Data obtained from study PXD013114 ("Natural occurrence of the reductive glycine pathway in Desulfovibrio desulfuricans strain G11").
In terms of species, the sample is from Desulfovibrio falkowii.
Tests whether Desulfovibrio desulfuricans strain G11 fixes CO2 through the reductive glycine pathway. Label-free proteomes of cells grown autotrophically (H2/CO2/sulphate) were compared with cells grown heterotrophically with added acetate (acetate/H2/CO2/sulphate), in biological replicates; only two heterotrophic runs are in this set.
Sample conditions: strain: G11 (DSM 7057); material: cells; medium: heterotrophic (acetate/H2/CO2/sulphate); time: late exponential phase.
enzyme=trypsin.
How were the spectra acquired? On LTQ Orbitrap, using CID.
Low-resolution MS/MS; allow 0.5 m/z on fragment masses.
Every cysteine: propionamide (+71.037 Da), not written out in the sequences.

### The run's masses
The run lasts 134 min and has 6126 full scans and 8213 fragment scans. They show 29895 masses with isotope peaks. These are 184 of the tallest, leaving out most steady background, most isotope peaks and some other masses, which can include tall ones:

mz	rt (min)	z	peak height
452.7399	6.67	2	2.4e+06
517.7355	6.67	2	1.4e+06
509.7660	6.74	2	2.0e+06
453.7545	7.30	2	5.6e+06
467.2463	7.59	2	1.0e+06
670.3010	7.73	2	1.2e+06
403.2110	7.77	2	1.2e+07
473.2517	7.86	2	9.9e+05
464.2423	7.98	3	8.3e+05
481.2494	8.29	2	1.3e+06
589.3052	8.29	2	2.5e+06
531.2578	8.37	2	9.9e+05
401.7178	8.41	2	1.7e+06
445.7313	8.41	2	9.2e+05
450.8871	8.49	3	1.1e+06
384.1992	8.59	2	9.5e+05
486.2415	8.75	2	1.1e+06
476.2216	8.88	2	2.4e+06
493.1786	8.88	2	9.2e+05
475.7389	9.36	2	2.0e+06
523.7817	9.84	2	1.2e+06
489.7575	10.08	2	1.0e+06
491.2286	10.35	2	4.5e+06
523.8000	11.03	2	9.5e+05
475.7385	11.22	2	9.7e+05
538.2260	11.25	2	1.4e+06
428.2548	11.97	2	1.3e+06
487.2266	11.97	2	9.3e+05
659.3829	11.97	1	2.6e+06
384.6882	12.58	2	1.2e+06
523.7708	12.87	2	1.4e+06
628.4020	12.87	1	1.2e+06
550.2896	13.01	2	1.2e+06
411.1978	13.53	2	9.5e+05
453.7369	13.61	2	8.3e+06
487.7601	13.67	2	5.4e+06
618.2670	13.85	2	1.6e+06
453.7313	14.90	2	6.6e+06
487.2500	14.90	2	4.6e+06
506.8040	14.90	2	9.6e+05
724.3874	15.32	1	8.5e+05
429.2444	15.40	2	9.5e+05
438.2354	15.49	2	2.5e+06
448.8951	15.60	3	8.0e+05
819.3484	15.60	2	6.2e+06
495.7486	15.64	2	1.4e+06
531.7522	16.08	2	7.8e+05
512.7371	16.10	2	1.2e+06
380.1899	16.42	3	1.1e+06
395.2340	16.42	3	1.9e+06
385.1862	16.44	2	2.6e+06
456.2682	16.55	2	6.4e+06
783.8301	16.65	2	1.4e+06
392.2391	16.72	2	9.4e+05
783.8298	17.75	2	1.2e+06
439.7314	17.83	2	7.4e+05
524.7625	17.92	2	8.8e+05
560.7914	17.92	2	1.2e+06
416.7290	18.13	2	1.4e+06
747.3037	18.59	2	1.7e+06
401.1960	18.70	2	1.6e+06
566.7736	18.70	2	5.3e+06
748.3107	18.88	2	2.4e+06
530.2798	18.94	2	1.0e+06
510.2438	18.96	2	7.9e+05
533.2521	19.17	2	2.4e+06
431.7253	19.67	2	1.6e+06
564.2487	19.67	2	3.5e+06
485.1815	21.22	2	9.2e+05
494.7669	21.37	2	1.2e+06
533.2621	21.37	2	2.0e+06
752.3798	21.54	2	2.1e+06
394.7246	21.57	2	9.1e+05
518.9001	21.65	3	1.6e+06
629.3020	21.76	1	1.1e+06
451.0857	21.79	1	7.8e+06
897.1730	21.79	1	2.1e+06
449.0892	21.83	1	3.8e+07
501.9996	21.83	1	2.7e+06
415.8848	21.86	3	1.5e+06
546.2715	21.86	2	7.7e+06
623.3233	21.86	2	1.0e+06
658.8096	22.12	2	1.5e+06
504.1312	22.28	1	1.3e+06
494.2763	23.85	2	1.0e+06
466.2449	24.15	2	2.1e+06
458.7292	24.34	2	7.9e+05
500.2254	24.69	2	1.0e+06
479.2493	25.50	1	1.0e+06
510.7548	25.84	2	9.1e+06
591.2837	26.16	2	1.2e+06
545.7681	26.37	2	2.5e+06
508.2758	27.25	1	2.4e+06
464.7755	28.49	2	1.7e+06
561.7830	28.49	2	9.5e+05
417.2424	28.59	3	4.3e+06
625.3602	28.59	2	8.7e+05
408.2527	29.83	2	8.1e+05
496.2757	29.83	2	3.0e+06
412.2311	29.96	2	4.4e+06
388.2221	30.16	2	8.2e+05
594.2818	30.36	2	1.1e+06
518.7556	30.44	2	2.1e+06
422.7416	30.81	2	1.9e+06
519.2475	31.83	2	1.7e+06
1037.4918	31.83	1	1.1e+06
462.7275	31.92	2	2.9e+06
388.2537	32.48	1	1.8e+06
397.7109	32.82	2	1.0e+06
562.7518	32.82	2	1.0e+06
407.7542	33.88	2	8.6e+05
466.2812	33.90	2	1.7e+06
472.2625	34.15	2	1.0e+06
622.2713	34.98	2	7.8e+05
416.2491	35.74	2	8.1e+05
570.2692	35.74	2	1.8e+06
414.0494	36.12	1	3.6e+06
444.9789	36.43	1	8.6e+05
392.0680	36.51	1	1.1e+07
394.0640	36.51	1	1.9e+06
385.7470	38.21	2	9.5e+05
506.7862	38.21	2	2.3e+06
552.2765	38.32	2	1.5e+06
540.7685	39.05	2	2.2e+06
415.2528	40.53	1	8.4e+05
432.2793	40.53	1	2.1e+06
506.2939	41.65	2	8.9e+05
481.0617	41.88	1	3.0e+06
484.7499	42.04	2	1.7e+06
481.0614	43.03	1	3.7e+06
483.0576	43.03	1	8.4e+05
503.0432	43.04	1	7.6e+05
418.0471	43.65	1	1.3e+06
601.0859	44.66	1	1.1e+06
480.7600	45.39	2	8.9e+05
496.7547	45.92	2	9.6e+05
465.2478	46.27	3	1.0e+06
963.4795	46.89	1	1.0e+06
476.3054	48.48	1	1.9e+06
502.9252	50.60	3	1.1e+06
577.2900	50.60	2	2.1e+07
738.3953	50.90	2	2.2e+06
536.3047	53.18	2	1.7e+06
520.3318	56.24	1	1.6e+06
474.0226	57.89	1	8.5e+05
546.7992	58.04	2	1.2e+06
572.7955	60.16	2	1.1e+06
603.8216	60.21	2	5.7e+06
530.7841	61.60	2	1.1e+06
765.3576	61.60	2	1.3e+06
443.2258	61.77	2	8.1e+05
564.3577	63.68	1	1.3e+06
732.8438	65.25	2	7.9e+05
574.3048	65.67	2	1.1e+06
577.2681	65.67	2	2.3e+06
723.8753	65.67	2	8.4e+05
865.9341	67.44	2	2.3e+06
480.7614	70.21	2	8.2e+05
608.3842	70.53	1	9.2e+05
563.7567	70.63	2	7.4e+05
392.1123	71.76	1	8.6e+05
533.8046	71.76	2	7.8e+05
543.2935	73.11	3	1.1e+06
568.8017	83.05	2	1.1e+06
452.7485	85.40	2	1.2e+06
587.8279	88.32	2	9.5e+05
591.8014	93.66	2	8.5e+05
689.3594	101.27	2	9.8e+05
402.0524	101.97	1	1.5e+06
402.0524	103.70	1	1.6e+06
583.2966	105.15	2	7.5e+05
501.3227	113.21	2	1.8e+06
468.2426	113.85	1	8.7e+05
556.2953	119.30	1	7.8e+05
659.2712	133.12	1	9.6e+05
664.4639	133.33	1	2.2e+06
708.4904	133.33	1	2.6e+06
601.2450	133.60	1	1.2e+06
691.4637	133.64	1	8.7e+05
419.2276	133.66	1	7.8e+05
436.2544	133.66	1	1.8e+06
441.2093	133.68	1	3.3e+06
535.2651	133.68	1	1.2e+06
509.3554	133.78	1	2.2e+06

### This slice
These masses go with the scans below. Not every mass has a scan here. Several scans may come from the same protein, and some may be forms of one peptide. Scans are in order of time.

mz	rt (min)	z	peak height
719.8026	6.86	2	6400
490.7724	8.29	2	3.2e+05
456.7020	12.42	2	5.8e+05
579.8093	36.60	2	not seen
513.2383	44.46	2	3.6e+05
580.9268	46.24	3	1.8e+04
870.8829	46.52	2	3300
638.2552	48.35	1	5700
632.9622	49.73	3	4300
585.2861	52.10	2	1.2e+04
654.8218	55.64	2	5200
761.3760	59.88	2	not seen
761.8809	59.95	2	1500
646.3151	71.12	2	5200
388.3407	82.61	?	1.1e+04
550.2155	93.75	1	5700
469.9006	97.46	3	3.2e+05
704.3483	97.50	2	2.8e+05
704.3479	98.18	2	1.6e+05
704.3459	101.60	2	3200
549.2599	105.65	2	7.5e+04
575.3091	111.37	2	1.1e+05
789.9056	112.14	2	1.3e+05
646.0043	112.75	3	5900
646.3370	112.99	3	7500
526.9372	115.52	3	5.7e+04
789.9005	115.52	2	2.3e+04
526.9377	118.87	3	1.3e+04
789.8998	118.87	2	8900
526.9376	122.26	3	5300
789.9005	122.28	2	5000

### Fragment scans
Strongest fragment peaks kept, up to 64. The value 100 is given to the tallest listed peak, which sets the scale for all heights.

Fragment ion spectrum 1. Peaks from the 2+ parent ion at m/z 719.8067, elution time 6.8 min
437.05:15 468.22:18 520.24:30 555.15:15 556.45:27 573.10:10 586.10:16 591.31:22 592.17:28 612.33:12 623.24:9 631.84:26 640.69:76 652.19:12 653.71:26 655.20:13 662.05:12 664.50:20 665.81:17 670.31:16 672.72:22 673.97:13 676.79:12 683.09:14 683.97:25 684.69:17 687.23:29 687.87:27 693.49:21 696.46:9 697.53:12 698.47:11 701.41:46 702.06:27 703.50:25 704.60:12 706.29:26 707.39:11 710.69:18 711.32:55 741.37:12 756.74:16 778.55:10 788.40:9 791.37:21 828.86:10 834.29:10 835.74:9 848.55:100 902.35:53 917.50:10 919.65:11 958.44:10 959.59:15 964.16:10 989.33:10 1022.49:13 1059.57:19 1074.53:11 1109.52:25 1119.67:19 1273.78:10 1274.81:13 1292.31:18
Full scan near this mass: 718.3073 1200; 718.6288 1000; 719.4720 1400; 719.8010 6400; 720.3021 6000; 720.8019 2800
Fragment matches: 520.24 y5; 791.37 y7 +PC; 848.55 y8 +G; 1022.49 y9 +C; 1109.52 y10 +S; 612.33 y11^2 +N; 640.69 y12^2 +G; 591.31 b6; 573.10 b6-18; 902.35 b9-17; 958.44 b10-18
Candidate sequences:
1. ASGNSCGPCGTSQK: 99%

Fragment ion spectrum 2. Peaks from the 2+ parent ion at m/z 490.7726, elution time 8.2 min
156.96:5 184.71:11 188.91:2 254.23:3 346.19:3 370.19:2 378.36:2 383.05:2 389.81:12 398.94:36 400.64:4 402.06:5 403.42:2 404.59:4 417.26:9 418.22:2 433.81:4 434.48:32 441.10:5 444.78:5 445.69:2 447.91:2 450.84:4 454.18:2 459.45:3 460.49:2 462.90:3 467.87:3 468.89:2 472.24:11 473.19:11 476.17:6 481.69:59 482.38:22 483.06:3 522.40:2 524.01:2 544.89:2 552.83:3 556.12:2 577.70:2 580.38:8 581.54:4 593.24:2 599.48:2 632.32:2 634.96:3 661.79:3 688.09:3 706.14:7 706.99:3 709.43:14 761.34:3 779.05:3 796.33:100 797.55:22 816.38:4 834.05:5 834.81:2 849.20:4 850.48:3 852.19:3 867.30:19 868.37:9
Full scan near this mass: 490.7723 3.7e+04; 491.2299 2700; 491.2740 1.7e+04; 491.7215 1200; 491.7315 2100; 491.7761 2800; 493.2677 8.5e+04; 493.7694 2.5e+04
Fragment matches: 346.19 y3 +AKK; 417.26 y4 +A; 580.38 y5 +Y; 709.43 y6 +E; 796.33 y7 +S; 398.94 y7^2; 867.30 y8 +A; 434.48 y8^2; 706.14 b7; 389.81 y7-18^2; 383.05 b4-18; 816.38 b8-18; 156.96 a2; 481.69 p-18^2; 418.22 y4 13C; 581.54 y5 13C; 706.99 b7 13C; 868.37 y8 13C
Candidate sequences:
1. IASEYAAKK: 99%
Protein: Cytochrome c7-like domain-containing protein (Defa_16900, A0ABQ0E956)

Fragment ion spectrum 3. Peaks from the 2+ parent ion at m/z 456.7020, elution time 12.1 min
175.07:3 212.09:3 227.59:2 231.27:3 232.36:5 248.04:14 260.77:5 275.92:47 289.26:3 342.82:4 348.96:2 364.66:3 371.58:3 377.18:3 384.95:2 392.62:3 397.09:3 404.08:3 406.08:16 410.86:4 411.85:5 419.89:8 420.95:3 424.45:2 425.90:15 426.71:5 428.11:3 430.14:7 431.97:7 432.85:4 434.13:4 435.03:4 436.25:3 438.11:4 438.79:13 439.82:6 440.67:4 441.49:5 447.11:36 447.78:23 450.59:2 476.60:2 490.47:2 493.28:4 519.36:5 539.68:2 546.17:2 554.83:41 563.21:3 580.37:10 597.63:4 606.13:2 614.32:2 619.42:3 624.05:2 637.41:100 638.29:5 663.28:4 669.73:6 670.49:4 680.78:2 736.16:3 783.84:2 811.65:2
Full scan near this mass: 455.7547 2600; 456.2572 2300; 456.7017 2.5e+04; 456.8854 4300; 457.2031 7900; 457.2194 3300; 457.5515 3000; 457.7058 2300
Fragment matches: 175.07 y1 +R; 289.26 y3 +GG; 493.28 y5 +GF; 580.37 y6 +S; 637.41 y7 +G; 406.08 y8^2 +C; 275.92 b2 +TC; 619.42 y7-18; 663.28 b7-18; 248.04 a2; 447.78 p-18^2; 638.29 y7 13C
Candidate sequences:
1. TCGSGFGGR: 99%

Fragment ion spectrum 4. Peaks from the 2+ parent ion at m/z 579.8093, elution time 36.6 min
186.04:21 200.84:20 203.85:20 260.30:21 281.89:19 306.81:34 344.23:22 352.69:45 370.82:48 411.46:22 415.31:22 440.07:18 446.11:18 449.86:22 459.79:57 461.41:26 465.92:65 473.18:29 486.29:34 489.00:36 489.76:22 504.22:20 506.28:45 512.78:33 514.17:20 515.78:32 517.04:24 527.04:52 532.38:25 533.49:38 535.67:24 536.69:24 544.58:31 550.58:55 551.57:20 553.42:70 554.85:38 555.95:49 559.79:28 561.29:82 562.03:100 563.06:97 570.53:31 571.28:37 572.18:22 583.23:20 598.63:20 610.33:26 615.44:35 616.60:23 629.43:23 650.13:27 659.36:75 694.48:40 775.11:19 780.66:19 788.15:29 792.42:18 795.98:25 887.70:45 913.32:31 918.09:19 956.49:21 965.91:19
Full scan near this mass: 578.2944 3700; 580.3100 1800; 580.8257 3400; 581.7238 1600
Fragment matches: 473.18 y4; 659.36 y6 +SV; 887.70 y8 +VE; 200.84 b2 +EA; 570.53 p-18^2
Candidate sequences:
1. EAAVESVNAIR: 99%
Protein: Cell division protein FtsZ (ftsZ, A0ABQ0E7R5)

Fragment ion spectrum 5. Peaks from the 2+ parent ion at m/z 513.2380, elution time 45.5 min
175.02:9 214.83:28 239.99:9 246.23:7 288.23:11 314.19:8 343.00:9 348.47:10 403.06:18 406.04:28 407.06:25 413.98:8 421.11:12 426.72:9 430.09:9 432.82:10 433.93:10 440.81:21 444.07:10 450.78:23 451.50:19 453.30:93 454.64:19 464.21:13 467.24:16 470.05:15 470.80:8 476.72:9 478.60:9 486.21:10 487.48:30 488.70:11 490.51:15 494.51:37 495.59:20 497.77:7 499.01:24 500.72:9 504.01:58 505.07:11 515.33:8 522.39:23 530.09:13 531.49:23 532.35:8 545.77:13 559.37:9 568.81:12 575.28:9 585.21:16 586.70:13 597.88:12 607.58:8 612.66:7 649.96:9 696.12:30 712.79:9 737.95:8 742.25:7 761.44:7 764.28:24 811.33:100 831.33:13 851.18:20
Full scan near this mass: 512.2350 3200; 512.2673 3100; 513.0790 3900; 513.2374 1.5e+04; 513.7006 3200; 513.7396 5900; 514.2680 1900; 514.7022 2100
Fragment matches: 175.02 y1 +R; 288.23 y2 +L; 696.12 y5 +CAY; 811.33 y6 +D; 406.04 y6^2; 214.83 b2 +DV; 737.95 b6; 851.18 b7 +L
Candidate sequences:
1. DVDCAYLR: 99%

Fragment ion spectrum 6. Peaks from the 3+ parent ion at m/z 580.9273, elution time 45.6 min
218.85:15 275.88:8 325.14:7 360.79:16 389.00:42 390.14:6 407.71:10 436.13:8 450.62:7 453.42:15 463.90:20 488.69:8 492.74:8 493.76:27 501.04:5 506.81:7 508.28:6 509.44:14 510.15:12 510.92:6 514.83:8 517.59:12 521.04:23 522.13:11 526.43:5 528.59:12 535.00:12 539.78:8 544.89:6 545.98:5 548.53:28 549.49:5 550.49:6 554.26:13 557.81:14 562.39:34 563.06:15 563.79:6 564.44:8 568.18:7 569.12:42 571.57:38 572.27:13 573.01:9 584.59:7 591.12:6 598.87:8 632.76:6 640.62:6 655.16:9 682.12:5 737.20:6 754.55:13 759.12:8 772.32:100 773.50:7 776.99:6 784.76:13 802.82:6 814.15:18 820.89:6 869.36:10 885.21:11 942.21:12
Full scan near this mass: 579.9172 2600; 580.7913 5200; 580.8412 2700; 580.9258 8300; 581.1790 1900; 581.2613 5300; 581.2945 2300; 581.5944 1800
Fragment matches: 526.43 y4; 528.59 y9^2; 784.76 y13^2; 407.71 b7^2; 493.76 b9^2 +GD; 557.81 b10^2 +Q; 508.28 y4-18
Candidate sequences:
1. TAIHDFEGDQTYSEK: 99%
Protein: DJ-1/PfpI family protein (Defa_09360, A0ABQ0E6S0)

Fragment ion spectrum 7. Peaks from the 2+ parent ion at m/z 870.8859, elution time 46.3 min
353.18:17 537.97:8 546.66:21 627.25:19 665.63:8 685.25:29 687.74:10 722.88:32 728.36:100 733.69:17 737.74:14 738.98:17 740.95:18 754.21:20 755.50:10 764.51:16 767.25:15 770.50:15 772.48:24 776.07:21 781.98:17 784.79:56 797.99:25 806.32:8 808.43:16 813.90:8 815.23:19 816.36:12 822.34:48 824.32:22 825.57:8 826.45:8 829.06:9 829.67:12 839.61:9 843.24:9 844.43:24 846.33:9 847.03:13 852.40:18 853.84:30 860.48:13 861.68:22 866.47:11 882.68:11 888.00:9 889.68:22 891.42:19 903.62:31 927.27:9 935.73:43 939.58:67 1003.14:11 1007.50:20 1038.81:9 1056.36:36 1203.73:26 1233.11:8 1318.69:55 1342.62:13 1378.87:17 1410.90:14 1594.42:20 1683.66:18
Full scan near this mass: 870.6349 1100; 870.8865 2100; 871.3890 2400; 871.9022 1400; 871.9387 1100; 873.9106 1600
Fragment matches: 627.25 y5; 755.50 y6 +Q; 927.27 y8 +GD; 1056.36 y9 +E; 1318.69 y11 +DF; 728.36 y12^2 +H; 784.79 y13^2 +I; 537.97 b5; 685.25 b6 +F; 1594.42 b14; 797.99 b14^2; 852.40 y7-18; 861.68 p-18^2
Candidate sequences:
1. TAIHDFEGDQTYSEK: 99%
Protein: DJ-1/PfpI family protein (Defa_09360, A0ABQ0E6S0)

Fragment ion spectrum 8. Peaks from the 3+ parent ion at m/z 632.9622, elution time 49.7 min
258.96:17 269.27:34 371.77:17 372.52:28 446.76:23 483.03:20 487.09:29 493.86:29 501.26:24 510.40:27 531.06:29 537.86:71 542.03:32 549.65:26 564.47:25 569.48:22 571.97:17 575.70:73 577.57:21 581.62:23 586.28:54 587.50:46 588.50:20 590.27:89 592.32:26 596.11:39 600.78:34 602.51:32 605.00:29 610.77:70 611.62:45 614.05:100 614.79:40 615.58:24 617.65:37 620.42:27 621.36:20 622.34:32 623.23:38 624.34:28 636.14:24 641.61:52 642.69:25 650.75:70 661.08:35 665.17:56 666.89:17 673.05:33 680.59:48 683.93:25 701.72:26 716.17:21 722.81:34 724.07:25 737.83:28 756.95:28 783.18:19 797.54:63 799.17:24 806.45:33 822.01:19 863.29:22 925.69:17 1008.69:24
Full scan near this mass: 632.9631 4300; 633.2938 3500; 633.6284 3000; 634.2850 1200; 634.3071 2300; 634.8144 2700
Fragment matches: 680.59 y11^2; 737.83 y12^2 +D; 806.45 y13^2 +H; 863.29 y14^2 +I; 575.70 y14^3; 493.86 b9^2; 501.26 y4-18
Candidate sequences:
1. TAIHDFEGDQTYSEKR: 99%
Protein: DJ-1/PfpI family protein (Defa_09360, A0ABQ0E6S0)

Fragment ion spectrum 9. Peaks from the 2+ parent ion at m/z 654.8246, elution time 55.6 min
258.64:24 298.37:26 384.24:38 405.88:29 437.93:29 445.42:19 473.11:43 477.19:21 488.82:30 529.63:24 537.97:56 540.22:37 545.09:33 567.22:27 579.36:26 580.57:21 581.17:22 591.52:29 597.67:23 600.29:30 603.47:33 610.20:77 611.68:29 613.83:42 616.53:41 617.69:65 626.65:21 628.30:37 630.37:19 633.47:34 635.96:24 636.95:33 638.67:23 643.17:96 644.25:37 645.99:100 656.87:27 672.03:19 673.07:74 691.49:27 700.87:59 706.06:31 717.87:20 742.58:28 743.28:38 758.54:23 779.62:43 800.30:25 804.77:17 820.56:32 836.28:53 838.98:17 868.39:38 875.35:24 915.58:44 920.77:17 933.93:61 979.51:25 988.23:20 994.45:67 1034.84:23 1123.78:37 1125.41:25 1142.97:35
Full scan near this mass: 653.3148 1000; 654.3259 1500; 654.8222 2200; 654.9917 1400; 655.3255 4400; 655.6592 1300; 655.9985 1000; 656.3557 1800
Fragment matches: 567.22 y5; 779.62 y7 +IV; 836.28 y8 +G; 994.45 y10 +SA; 1123.78 y11 +E; 473.11 b5; 643.17 b7 +GI; 645.99 p-18^2; 644.25 b7 13C
Candidate sequences:
1. GQESAGIVTFDGK: 98%
Protein: Amidophosphoribosyltransferase (purF, A0ABQ0ECB3)

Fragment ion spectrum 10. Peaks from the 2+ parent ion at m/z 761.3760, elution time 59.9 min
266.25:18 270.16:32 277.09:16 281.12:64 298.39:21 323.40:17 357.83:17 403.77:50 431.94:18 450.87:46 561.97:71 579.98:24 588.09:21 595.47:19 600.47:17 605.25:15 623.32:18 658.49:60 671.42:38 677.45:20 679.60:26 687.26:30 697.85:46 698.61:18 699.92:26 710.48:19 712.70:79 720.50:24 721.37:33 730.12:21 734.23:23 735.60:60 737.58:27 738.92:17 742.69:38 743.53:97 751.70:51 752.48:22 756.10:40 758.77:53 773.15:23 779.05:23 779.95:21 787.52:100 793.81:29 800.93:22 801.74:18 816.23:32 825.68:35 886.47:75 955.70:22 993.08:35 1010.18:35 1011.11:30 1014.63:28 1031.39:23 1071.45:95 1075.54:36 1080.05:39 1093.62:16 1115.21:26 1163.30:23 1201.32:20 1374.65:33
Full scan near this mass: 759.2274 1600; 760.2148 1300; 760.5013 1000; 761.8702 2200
Fragment matches: 658.49 y6; 787.52 y7 +E; 886.47 y8 +V; 1014.63 y9 +Q; 1071.45 y10 +G; 623.32 y11^2 +C; 277.09 b2 +LY; 735.60 b6; 270.16 y2-18; 1031.39 b9-17
Candidate sequences:
1. LYCGQVEPSDALR: 90%
Protein: 12,18-didecarboxysiroheme deacetylase (ahbC, A0ABQ0EB78)

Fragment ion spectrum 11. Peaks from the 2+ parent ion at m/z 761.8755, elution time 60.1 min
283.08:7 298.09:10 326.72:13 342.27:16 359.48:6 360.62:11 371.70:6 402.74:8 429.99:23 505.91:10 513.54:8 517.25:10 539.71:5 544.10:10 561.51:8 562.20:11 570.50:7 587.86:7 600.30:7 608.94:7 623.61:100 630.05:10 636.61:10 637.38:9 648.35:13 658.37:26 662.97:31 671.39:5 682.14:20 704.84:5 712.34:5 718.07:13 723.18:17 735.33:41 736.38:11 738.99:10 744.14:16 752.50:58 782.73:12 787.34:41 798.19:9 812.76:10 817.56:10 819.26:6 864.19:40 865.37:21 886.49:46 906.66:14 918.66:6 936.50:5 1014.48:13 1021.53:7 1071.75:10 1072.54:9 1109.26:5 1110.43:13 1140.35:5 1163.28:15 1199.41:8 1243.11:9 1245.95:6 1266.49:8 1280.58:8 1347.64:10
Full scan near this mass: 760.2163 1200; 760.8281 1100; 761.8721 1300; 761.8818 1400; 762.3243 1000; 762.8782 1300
Fragment matches: 561.51 y5; 658.37 y6 +P; 787.34 y7 +E; 886.49 y8 +V; 1014.48 y9 +Q; 1071.75 y10 +G; 623.61 y11^2 +C; 704.84 y12^2 +Y; 735.33 b6; 864.19 b7 +E; 1163.28 b10 +PSD; 1347.64 b12 +AL; 342.27 y3-17; 752.50 p-18^2; 736.38 b6 13C; 865.37 b7 13C
Candidate sequences:
1. LYCGQVEPSDALR with an M+1 precursor: 99%
Protein: 12,18-didecarboxysiroheme deacetylase (ahbC, A0ABQ0EB78)

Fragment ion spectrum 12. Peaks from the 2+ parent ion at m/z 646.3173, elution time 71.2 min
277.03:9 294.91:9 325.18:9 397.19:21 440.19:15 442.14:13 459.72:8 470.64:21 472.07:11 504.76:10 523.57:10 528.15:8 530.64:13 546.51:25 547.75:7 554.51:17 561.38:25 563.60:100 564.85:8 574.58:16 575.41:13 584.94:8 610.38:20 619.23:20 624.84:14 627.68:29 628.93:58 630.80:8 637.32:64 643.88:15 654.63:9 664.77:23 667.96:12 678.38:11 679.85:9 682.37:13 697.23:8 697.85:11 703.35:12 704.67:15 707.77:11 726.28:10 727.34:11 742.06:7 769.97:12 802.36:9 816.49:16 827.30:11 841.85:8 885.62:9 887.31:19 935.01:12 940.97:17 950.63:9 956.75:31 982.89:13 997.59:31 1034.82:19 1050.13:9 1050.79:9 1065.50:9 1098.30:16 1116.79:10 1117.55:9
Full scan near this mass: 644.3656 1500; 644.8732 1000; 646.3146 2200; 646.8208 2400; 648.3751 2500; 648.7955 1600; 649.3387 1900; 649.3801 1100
Fragment matches: 561.38 y11^2; 827.30 b9; 997.59 b11 +GL; 563.60 b12^2 +E; 637.32 p-18^2
Candidate sequences:
1. AVADGAREGGLEF: 99%
Protein: Large ribosomal subunit protein uL18 (rplR, A0ABQ0E9D9)

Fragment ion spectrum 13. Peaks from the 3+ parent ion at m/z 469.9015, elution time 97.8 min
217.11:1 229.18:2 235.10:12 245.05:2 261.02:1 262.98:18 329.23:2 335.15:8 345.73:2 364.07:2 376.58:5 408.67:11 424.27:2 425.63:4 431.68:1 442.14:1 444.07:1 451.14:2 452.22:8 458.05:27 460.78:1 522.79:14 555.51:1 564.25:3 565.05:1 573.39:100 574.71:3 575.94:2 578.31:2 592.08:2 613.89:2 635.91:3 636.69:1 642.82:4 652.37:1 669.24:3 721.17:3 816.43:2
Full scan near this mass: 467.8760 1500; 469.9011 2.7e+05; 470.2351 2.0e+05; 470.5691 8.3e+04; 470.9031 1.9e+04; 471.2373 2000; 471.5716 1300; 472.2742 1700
Fragment matches: 329.23 y3 +GPR; 669.24 y6 +PDK; 335.15 y6^2; 408.67 y7^2 +F; 522.79 y9^2 +DL; 573.39 y10^2 +T; 262.98 b2 +DF; 245.05 b2-18; 721.17 b6-18; 235.10 a2; 451.14 a4
Candidate sequences:
1. DFTDLFPDKGPR: 99%
Protein: Dissimilatory sulfite reductase D family protein (Defa_28110, A0ABQ0EBZ1)

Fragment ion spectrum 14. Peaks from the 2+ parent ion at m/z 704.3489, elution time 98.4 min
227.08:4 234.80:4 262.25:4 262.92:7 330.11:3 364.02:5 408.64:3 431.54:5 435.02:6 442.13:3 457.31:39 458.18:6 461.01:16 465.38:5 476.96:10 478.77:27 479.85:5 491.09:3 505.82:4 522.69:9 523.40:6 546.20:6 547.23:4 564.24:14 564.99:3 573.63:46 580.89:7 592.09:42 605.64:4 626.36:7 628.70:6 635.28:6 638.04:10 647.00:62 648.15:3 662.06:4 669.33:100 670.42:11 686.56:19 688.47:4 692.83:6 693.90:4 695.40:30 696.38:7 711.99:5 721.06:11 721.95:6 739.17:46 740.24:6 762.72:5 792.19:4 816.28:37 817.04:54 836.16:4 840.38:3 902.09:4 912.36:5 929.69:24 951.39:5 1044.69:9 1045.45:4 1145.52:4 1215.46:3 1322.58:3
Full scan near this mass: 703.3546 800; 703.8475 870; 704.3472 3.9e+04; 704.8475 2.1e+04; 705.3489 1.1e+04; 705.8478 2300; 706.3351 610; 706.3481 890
Same neutral mass as scan 13, at another charge. Shared peaks include scan 13's b2, y6, y7^2, y9^2 and y10^2.
Fragment matches: 457.31 y4; 669.33 y6 +PD; 816.28 y7 +F; 408.64 y7^2; 929.69 y8 +L; 1044.69 y9 +D; 522.69 y9^2; 1145.52 y10 +T; 573.63 y10^2; 647.00 y11^2 +F; 262.92 b2 +DF; 364.02 b3 +T; 478.77 b4 +D; 592.09 b5 +L; 739.17 b6 +F; 836.16 b7 +P; 951.39 b8 +D; 912.36 y8-17; 461.01 b4-18; 721.06 b6-18; 1215.46 b11-18; 564.24 a5 or y10-18^2; 695.40 p-18^2; 458.18 y4 13C; 479.85 b4 13C; 670.42 y6 13C; 721.95 b6-18 13C; 740.24 b6 13C
Candidate sequences:
1. DFTDLFPDKGPR: 99%
Protein: Dissimilatory sulfite reductase D family protein (Defa_28110, A0ABQ0EBZ1)

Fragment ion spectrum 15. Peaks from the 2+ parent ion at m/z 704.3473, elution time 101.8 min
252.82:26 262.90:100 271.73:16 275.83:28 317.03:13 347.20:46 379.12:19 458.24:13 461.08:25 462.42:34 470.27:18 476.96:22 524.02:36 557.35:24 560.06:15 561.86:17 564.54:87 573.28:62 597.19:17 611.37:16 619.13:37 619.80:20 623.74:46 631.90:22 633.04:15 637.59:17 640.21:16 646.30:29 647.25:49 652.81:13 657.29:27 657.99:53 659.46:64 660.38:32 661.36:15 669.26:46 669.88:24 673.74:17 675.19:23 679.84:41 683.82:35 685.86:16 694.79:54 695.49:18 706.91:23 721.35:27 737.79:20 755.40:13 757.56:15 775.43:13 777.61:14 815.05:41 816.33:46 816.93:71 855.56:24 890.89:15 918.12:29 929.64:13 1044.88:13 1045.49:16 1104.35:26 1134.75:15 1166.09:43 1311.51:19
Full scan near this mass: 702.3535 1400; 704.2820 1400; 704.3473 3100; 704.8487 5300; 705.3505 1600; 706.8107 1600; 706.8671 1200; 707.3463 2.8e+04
Same neutral mass as scan 13, in a different charge state, but 4 min later. Shared peaks include scan 13's b2, y6 and y10^2.
Fragment matches: 669.26 y6; 816.33 y7 +F; 929.64 y8 +L; 573.28 y10^2 +TD; 647.25 y11^2 +F; 262.90 b2 +DF; 461.08 b4-18; 721.35 b6-18; 695.49 p-18^2
Candidate sequences:
1. DFTDLFPDKGPR: 99%
Protein: Dissimilatory sulfite reductase D family protein (Defa_28110, A0ABQ0EBZ1)

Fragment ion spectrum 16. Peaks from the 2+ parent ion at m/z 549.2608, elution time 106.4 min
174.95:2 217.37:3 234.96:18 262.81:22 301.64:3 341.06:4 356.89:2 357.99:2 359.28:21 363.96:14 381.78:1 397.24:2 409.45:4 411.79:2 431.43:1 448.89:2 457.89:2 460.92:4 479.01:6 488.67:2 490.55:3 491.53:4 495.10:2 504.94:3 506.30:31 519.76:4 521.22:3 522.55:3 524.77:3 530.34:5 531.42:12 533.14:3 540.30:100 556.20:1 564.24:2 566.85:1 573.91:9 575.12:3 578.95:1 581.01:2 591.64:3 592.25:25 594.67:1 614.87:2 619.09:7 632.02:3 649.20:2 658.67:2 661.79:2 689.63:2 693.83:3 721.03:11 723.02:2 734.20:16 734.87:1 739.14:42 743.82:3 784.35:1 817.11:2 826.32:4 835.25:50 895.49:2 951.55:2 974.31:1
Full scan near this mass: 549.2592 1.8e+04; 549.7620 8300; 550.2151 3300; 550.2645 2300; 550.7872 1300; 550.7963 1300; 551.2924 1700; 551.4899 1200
Relative to scan 15, this peptide measures about 310.17 Da lighter. The peaks in common include that scan's b2. Moved by the same mass: scan 15's y6 to 359.28 (y3 here), y7 to 506.30 (y4 here), y8 to 619.09 (y5 here).
Fragment matches: 359.28 y3 +PDK; 506.30 y4 +F; 619.09 y5 +L; 734.20 y6 +D; 835.25 y7 +T; 262.81 b2 +DF; 363.96 b3 +T; 479.01 b4 +D; 592.25 b5 +L; 739.14 b6 +F; 341.06 y3-18; 460.92 b4-18; 573.91 b5-18; 721.03 b6-18; 234.96 a2; 540.30 p-18^2
Candidate sequences:
1. DFTDLFPDK: 99%
Protein: Dissimilatory sulfite reductase D family protein (Defa_28110, A0ABQ0EBZ1)

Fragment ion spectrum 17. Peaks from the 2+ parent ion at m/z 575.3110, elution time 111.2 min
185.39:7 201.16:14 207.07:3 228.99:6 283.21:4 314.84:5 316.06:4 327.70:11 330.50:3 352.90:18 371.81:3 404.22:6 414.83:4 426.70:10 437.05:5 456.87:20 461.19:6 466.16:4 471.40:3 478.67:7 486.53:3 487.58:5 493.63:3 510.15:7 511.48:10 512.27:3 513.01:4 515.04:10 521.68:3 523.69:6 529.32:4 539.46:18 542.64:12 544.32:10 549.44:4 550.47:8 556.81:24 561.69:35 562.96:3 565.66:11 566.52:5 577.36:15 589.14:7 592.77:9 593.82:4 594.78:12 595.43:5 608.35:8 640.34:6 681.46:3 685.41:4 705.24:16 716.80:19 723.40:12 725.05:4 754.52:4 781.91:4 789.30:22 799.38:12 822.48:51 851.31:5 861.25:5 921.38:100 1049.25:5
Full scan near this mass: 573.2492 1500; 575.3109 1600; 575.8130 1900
Fragment matches: 461.19 y4; 608.35 y5 +F; 723.40 y6 +D; 822.48 y7 +V; 921.38 y8 +V; 228.99 b2 +DI; 705.24 y6-18; 201.16 a2
Candidate sequences:
1. DIVVDFLNSK: 98%
Protein: Dissimilatory sulfite reductase D family protein (Defa_28110, A0ABQ0EBZ1)

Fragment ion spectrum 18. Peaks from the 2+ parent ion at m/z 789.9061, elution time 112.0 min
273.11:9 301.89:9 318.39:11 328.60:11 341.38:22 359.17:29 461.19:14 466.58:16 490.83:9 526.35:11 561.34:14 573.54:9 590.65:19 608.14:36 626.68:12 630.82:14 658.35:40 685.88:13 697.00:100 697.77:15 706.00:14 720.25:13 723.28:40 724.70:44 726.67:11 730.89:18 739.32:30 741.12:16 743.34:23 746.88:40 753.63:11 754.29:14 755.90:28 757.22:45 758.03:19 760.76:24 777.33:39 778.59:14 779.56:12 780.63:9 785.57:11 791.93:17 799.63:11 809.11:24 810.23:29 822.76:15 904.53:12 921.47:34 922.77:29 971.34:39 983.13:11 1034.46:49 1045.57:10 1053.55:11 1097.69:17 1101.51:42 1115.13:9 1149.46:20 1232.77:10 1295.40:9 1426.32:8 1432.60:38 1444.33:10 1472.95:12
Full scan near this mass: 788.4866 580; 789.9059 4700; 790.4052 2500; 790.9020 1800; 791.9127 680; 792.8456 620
Relative to scan 17, this peptide measures about 429.19 Da heavier. Recurring here: that scan's y4, y5, y6 and y8. Moved by the same mass: scan 17's b2 to 658.35 (b6 here).
Fragment matches: 461.19 y4; 608.14 y5 +F; 723.28 y6 +D; 921.47 y8 +VV; 1034.46 y9 +I; 1149.46 y10 +D; 697.00 y12^2 +DK; 754.29 y13^2 +D; 301.89 b3 +ADD; 658.35 b6 +KDI; 757.22 b7 +V; 971.34 b9 +VD; 1432.60 b13; 739.32 b7-18; 758.03 b7 13C
Candidate sequences:
1. ADDKDIVVDFLNSK: 99%
Protein: Dissimilatory sulfite reductase D family protein (Defa_28110, A0ABQ0EBZ1)

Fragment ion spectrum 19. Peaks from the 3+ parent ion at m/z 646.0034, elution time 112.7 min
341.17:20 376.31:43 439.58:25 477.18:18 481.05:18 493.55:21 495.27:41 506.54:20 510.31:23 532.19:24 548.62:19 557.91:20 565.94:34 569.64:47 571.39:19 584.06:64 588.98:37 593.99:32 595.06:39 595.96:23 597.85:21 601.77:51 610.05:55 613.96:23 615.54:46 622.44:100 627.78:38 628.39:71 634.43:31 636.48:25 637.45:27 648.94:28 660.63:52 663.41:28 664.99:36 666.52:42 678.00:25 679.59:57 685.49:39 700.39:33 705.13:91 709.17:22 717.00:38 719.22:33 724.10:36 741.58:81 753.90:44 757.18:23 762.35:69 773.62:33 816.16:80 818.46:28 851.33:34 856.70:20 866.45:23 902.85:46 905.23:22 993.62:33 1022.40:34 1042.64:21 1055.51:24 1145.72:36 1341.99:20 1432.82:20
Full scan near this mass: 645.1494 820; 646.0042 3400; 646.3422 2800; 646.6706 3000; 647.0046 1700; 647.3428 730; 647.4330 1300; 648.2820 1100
Compared with scan 18, the neutral mass is about 357.19 Da heavier. Recurring here: that scan's b7 and b13. Moved by the same mass: that scan's y4 to 818.46 (y8 here).
Fragment matches: 376.31 y4; 818.46 y8; 753.90 y14^2; 584.06 y16^3 +DK; 622.44 y17^3 +D; 757.18 b7; 1432.82 b13; 717.00 b13^2; 866.45 y16-18^2; 477.18 b9-18^2
Candidate sequences:
1. ADDKDIVVDFLNSKAASK: 90%
Protein: Dissimilatory sulfite reductase D family protein (Defa_28110, A0ABQ0EBZ1)

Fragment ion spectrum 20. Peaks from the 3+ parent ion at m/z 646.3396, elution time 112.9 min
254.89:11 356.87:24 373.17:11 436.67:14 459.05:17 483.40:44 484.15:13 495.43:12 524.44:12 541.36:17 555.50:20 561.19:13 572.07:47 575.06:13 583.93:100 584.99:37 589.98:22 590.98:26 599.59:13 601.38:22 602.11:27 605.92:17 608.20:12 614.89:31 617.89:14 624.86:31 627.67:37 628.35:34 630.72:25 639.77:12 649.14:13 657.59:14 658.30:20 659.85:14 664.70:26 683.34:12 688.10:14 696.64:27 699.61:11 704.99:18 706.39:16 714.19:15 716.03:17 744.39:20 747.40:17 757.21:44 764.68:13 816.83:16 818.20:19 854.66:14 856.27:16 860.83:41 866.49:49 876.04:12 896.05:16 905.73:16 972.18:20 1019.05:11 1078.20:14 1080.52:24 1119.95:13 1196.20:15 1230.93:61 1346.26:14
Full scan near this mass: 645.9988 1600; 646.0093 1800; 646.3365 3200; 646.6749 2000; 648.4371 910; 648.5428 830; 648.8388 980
Fragment matches: 483.40 y9^2; 1080.52 y10 +D; 639.77 y12^2 +VV; 696.64 y13^2 +I; 583.93 y16^3 +DKD; 658.30 b6; 757.21 b7 +V; 856.27 b8 +V; 816.83 b15^2; 866.49 y16-18^2; 818.20 y15^2 or y8
Candidate sequences:
1. ADDKDIVVDFLNSKAASK with an M+1 precursor: 75%
2. ADDKDIVVDFLN[+0.9840]SKAASK: 20%
The 1 Da shift has two readings: isotope or deamidation.
Protein: Dissimilatory sulfite reductase D family protein (Defa_28110, A0ABQ0EBZ1)

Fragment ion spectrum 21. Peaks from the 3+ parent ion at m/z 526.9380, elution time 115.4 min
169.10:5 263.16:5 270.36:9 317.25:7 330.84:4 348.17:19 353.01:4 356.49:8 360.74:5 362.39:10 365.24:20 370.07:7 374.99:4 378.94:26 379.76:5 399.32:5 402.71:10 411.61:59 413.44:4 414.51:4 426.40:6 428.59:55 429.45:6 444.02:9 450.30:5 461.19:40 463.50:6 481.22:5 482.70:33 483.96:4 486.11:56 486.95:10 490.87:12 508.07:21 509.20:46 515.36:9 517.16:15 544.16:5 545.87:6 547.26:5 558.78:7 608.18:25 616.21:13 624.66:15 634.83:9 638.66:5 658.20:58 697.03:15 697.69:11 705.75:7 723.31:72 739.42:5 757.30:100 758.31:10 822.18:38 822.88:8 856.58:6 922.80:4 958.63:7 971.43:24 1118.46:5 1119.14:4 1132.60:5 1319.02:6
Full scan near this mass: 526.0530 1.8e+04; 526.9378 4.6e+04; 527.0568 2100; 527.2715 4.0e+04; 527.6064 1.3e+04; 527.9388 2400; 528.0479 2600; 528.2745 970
Same neutral mass as scan 18, in a different charge state, but 3 min later. Recurring here: scan 18's b6, b7, b9, y4, y5, y6 and y12^2.
Fragment matches: 348.17 y3 +NSK; 461.19 y4 +L; 608.18 y5 +F; 723.31 y6 +D; 362.39 y6^2; 822.18 y7 +V; 411.61 y7^2; 697.03 y12^2; 658.20 b6; 757.30 b7 +V; 378.94 b7^2; 428.59 b8^2 +V; 971.43 b9 +D; 486.11 b9^2; 1118.46 b10 +F; 616.21 b11^2 +L; 402.71 y7-18^2; 1132.60 y10-17; 517.16 a5; 758.31 b7 13C
Candidate sequences:
1. ADDKDIVVDFLNSK: 99%
Protein: Dissimilatory sulfite reductase D family protein (Defa_28110, A0ABQ0EBZ1)

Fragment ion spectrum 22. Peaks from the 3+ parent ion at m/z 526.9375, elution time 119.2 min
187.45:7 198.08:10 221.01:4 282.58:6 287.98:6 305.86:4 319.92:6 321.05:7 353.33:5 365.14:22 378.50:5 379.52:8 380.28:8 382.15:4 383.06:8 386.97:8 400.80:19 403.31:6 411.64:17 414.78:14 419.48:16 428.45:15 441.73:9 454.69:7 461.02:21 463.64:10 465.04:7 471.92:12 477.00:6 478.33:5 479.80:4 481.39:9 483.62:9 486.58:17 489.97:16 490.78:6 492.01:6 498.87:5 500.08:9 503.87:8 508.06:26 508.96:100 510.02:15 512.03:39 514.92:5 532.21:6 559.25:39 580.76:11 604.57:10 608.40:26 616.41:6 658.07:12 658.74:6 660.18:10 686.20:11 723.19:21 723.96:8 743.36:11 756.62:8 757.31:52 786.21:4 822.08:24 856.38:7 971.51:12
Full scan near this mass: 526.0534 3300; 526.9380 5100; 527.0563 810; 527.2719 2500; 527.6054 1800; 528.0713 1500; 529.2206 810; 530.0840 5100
The same precursor as scan 21, but 4 min later. Recurring here: scan 21's b7, b8^2, b9^2, b11^2, y4, y5, y6 and y7^2.
Fragment matches: 461.02 y4; 608.40 y5 +F; 723.19 y6 +D; 411.64 y7^2 +V; 658.07 b6; 757.31 b7 +V; 379.52 b7^2; 856.38 b8 +V; 428.45 b8^2; 486.58 b9^2 +D; 616.41 b11^2 +FL
Candidate sequences:
1. ADDKDIVVDFLNSK: 99%
Protein: Dissimilatory sulfite reductase D family protein (Defa_28110, A0ABQ0EBZ1)

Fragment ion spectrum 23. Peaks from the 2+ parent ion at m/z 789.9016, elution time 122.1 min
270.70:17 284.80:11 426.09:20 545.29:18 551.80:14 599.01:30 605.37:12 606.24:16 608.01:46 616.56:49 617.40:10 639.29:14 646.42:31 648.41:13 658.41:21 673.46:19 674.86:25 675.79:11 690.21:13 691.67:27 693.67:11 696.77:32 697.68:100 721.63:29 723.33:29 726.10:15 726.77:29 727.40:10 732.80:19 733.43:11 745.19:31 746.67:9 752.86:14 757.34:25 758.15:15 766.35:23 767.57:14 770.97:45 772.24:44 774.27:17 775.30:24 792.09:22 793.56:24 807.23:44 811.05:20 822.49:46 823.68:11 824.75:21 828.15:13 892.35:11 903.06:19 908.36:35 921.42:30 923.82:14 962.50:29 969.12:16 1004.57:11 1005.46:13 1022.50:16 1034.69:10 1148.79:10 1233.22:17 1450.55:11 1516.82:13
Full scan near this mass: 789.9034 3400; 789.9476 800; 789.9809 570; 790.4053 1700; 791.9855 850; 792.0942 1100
The same neutral mass as scan 22, in a different charge state, but 3 min later. Recurring here: scan 22's b6, b7, b11^2 and y6.
Fragment matches: 723.33 y6; 822.49 y7 +V; 921.42 y8 +V; 1034.69 y9 +I; 639.29 y11^2 +KD; 696.77 y12^2 +D; 545.29 b5; 658.41 b6 +I; 757.34 b7 +V; 616.56 b11^2; 673.46 b12^2 +N; 758.15 b7 13C; 823.68 y7 13C
Candidate sequences:
1. ADDKDIVVDFLNSK: 99%
Protein: Dissimilatory sulfite reductase D family protein (Defa_28110, A0ABQ0EBZ1)

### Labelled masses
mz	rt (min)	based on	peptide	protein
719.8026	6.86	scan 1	ASGNSCGPCGTSQK	-
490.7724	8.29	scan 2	IASEYAAKK	Cytochrome c7-like domain-containing protein (A0ABQ0E956)
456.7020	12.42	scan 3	TCGSGFGGR	-
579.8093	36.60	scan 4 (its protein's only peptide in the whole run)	EAAVESVNAIR	ftsZ (rests on one peptide)
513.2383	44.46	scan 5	DVDCAYLR	-
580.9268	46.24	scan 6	TAIHDFEGDQTYSEK	DJ-1/PfpI family protein (A0ABQ0E6S0)
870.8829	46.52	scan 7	TAIHDFEGDQTYSEK	DJ-1/PfpI family protein (A0ABQ0E6S0)
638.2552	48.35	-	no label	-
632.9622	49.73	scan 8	TAIHDFEGDQTYSEKR	DJ-1/PfpI family protein (A0ABQ0E6S0)
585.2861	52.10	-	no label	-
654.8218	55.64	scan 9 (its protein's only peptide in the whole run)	GQESAGIVTFDGK	purF (rests on one peptide)
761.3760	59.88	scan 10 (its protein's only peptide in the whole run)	LYCGQVEPSDALR	ahbC (rests on one peptide)
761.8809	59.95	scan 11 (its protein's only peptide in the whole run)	LYCGQVEPSDALR with an M+1 precursor	ahbC (rests on one peptide)
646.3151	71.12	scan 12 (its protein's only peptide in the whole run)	AVADGAREGGLEF	rplR (rests on one peptide)
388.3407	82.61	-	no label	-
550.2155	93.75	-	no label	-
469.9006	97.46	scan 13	DFTDLFPDKGPR	Dissimilatory sulfite reductase D family protein (A0ABQ0EBZ1)
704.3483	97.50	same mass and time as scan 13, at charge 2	DFTDLFPDKGPR	Dissimilatory sulfite reductase D family protein (A0ABQ0EBZ1)
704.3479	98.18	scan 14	DFTDLFPDKGPR	Dissimilatory sulfite reductase D family protein (A0ABQ0EBZ1)
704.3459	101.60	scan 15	DFTDLFPDKGPR	Dissimilatory sulfite reductase D family protein (A0ABQ0EBZ1)
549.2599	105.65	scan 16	DFTDLFPDK	Dissimilatory sulfite reductase D family protein (A0ABQ0EBZ1)
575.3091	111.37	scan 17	DIVVDFLNSK	Dissimilatory sulfite reductase D family protein (A0ABQ0EBZ1)
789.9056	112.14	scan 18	ADDKDIVVDFLNSK	Dissimilatory sulfite reductase D family protein (A0ABQ0EBZ1)
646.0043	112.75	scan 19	ADDKDIVVDFLNSKAASK	Dissimilatory sulfite reductase D family protein (A0ABQ0EBZ1)
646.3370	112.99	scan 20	ADDKDIVVDFLNSKAASK with an M+1 precursor (uncertain)	Dissimilatory sulfite reductase D family protein (A0ABQ0EBZ1)
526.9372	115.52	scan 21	ADDKDIVVDFLNSK	Dissimilatory sulfite reductase D family protein (A0ABQ0EBZ1)
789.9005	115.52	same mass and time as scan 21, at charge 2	ADDKDIVVDFLNSK	Dissimilatory sulfite reductase D family protein (A0ABQ0EBZ1)
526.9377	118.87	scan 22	ADDKDIVVDFLNSK	Dissimilatory sulfite reductase D family protein (A0ABQ0EBZ1)
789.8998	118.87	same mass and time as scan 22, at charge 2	ADDKDIVVDFLNSK	Dissimilatory sulfite reductase D family protein (A0ABQ0EBZ1)
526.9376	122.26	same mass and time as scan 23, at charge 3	ADDKDIVVDFLNSK	Dissimilatory sulfite reductase D family protein (A0ABQ0EBZ1)
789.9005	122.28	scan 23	ADDKDIVVDFLNSK	Dissimilatory sulfite reductase D family protein (A0ABQ0EBZ1)

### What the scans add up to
- Scans 6, 7 and 8: 2 peptides of DJ-1/PfpI family protein (Defa_09360, A0ABQ0E6S0). These scans cover residues 46-61 of its 193 residues.
- Scans 13, 14, 15, 16, 17, 18, 19, 20, 21, 22 and 23: 5 peptides of Dissimilatory sulfite reductase D family protein (Defa_28110, A0ABQ0EBZ1). These scans cover residues 2-19 and 26-37 of its 78 residues.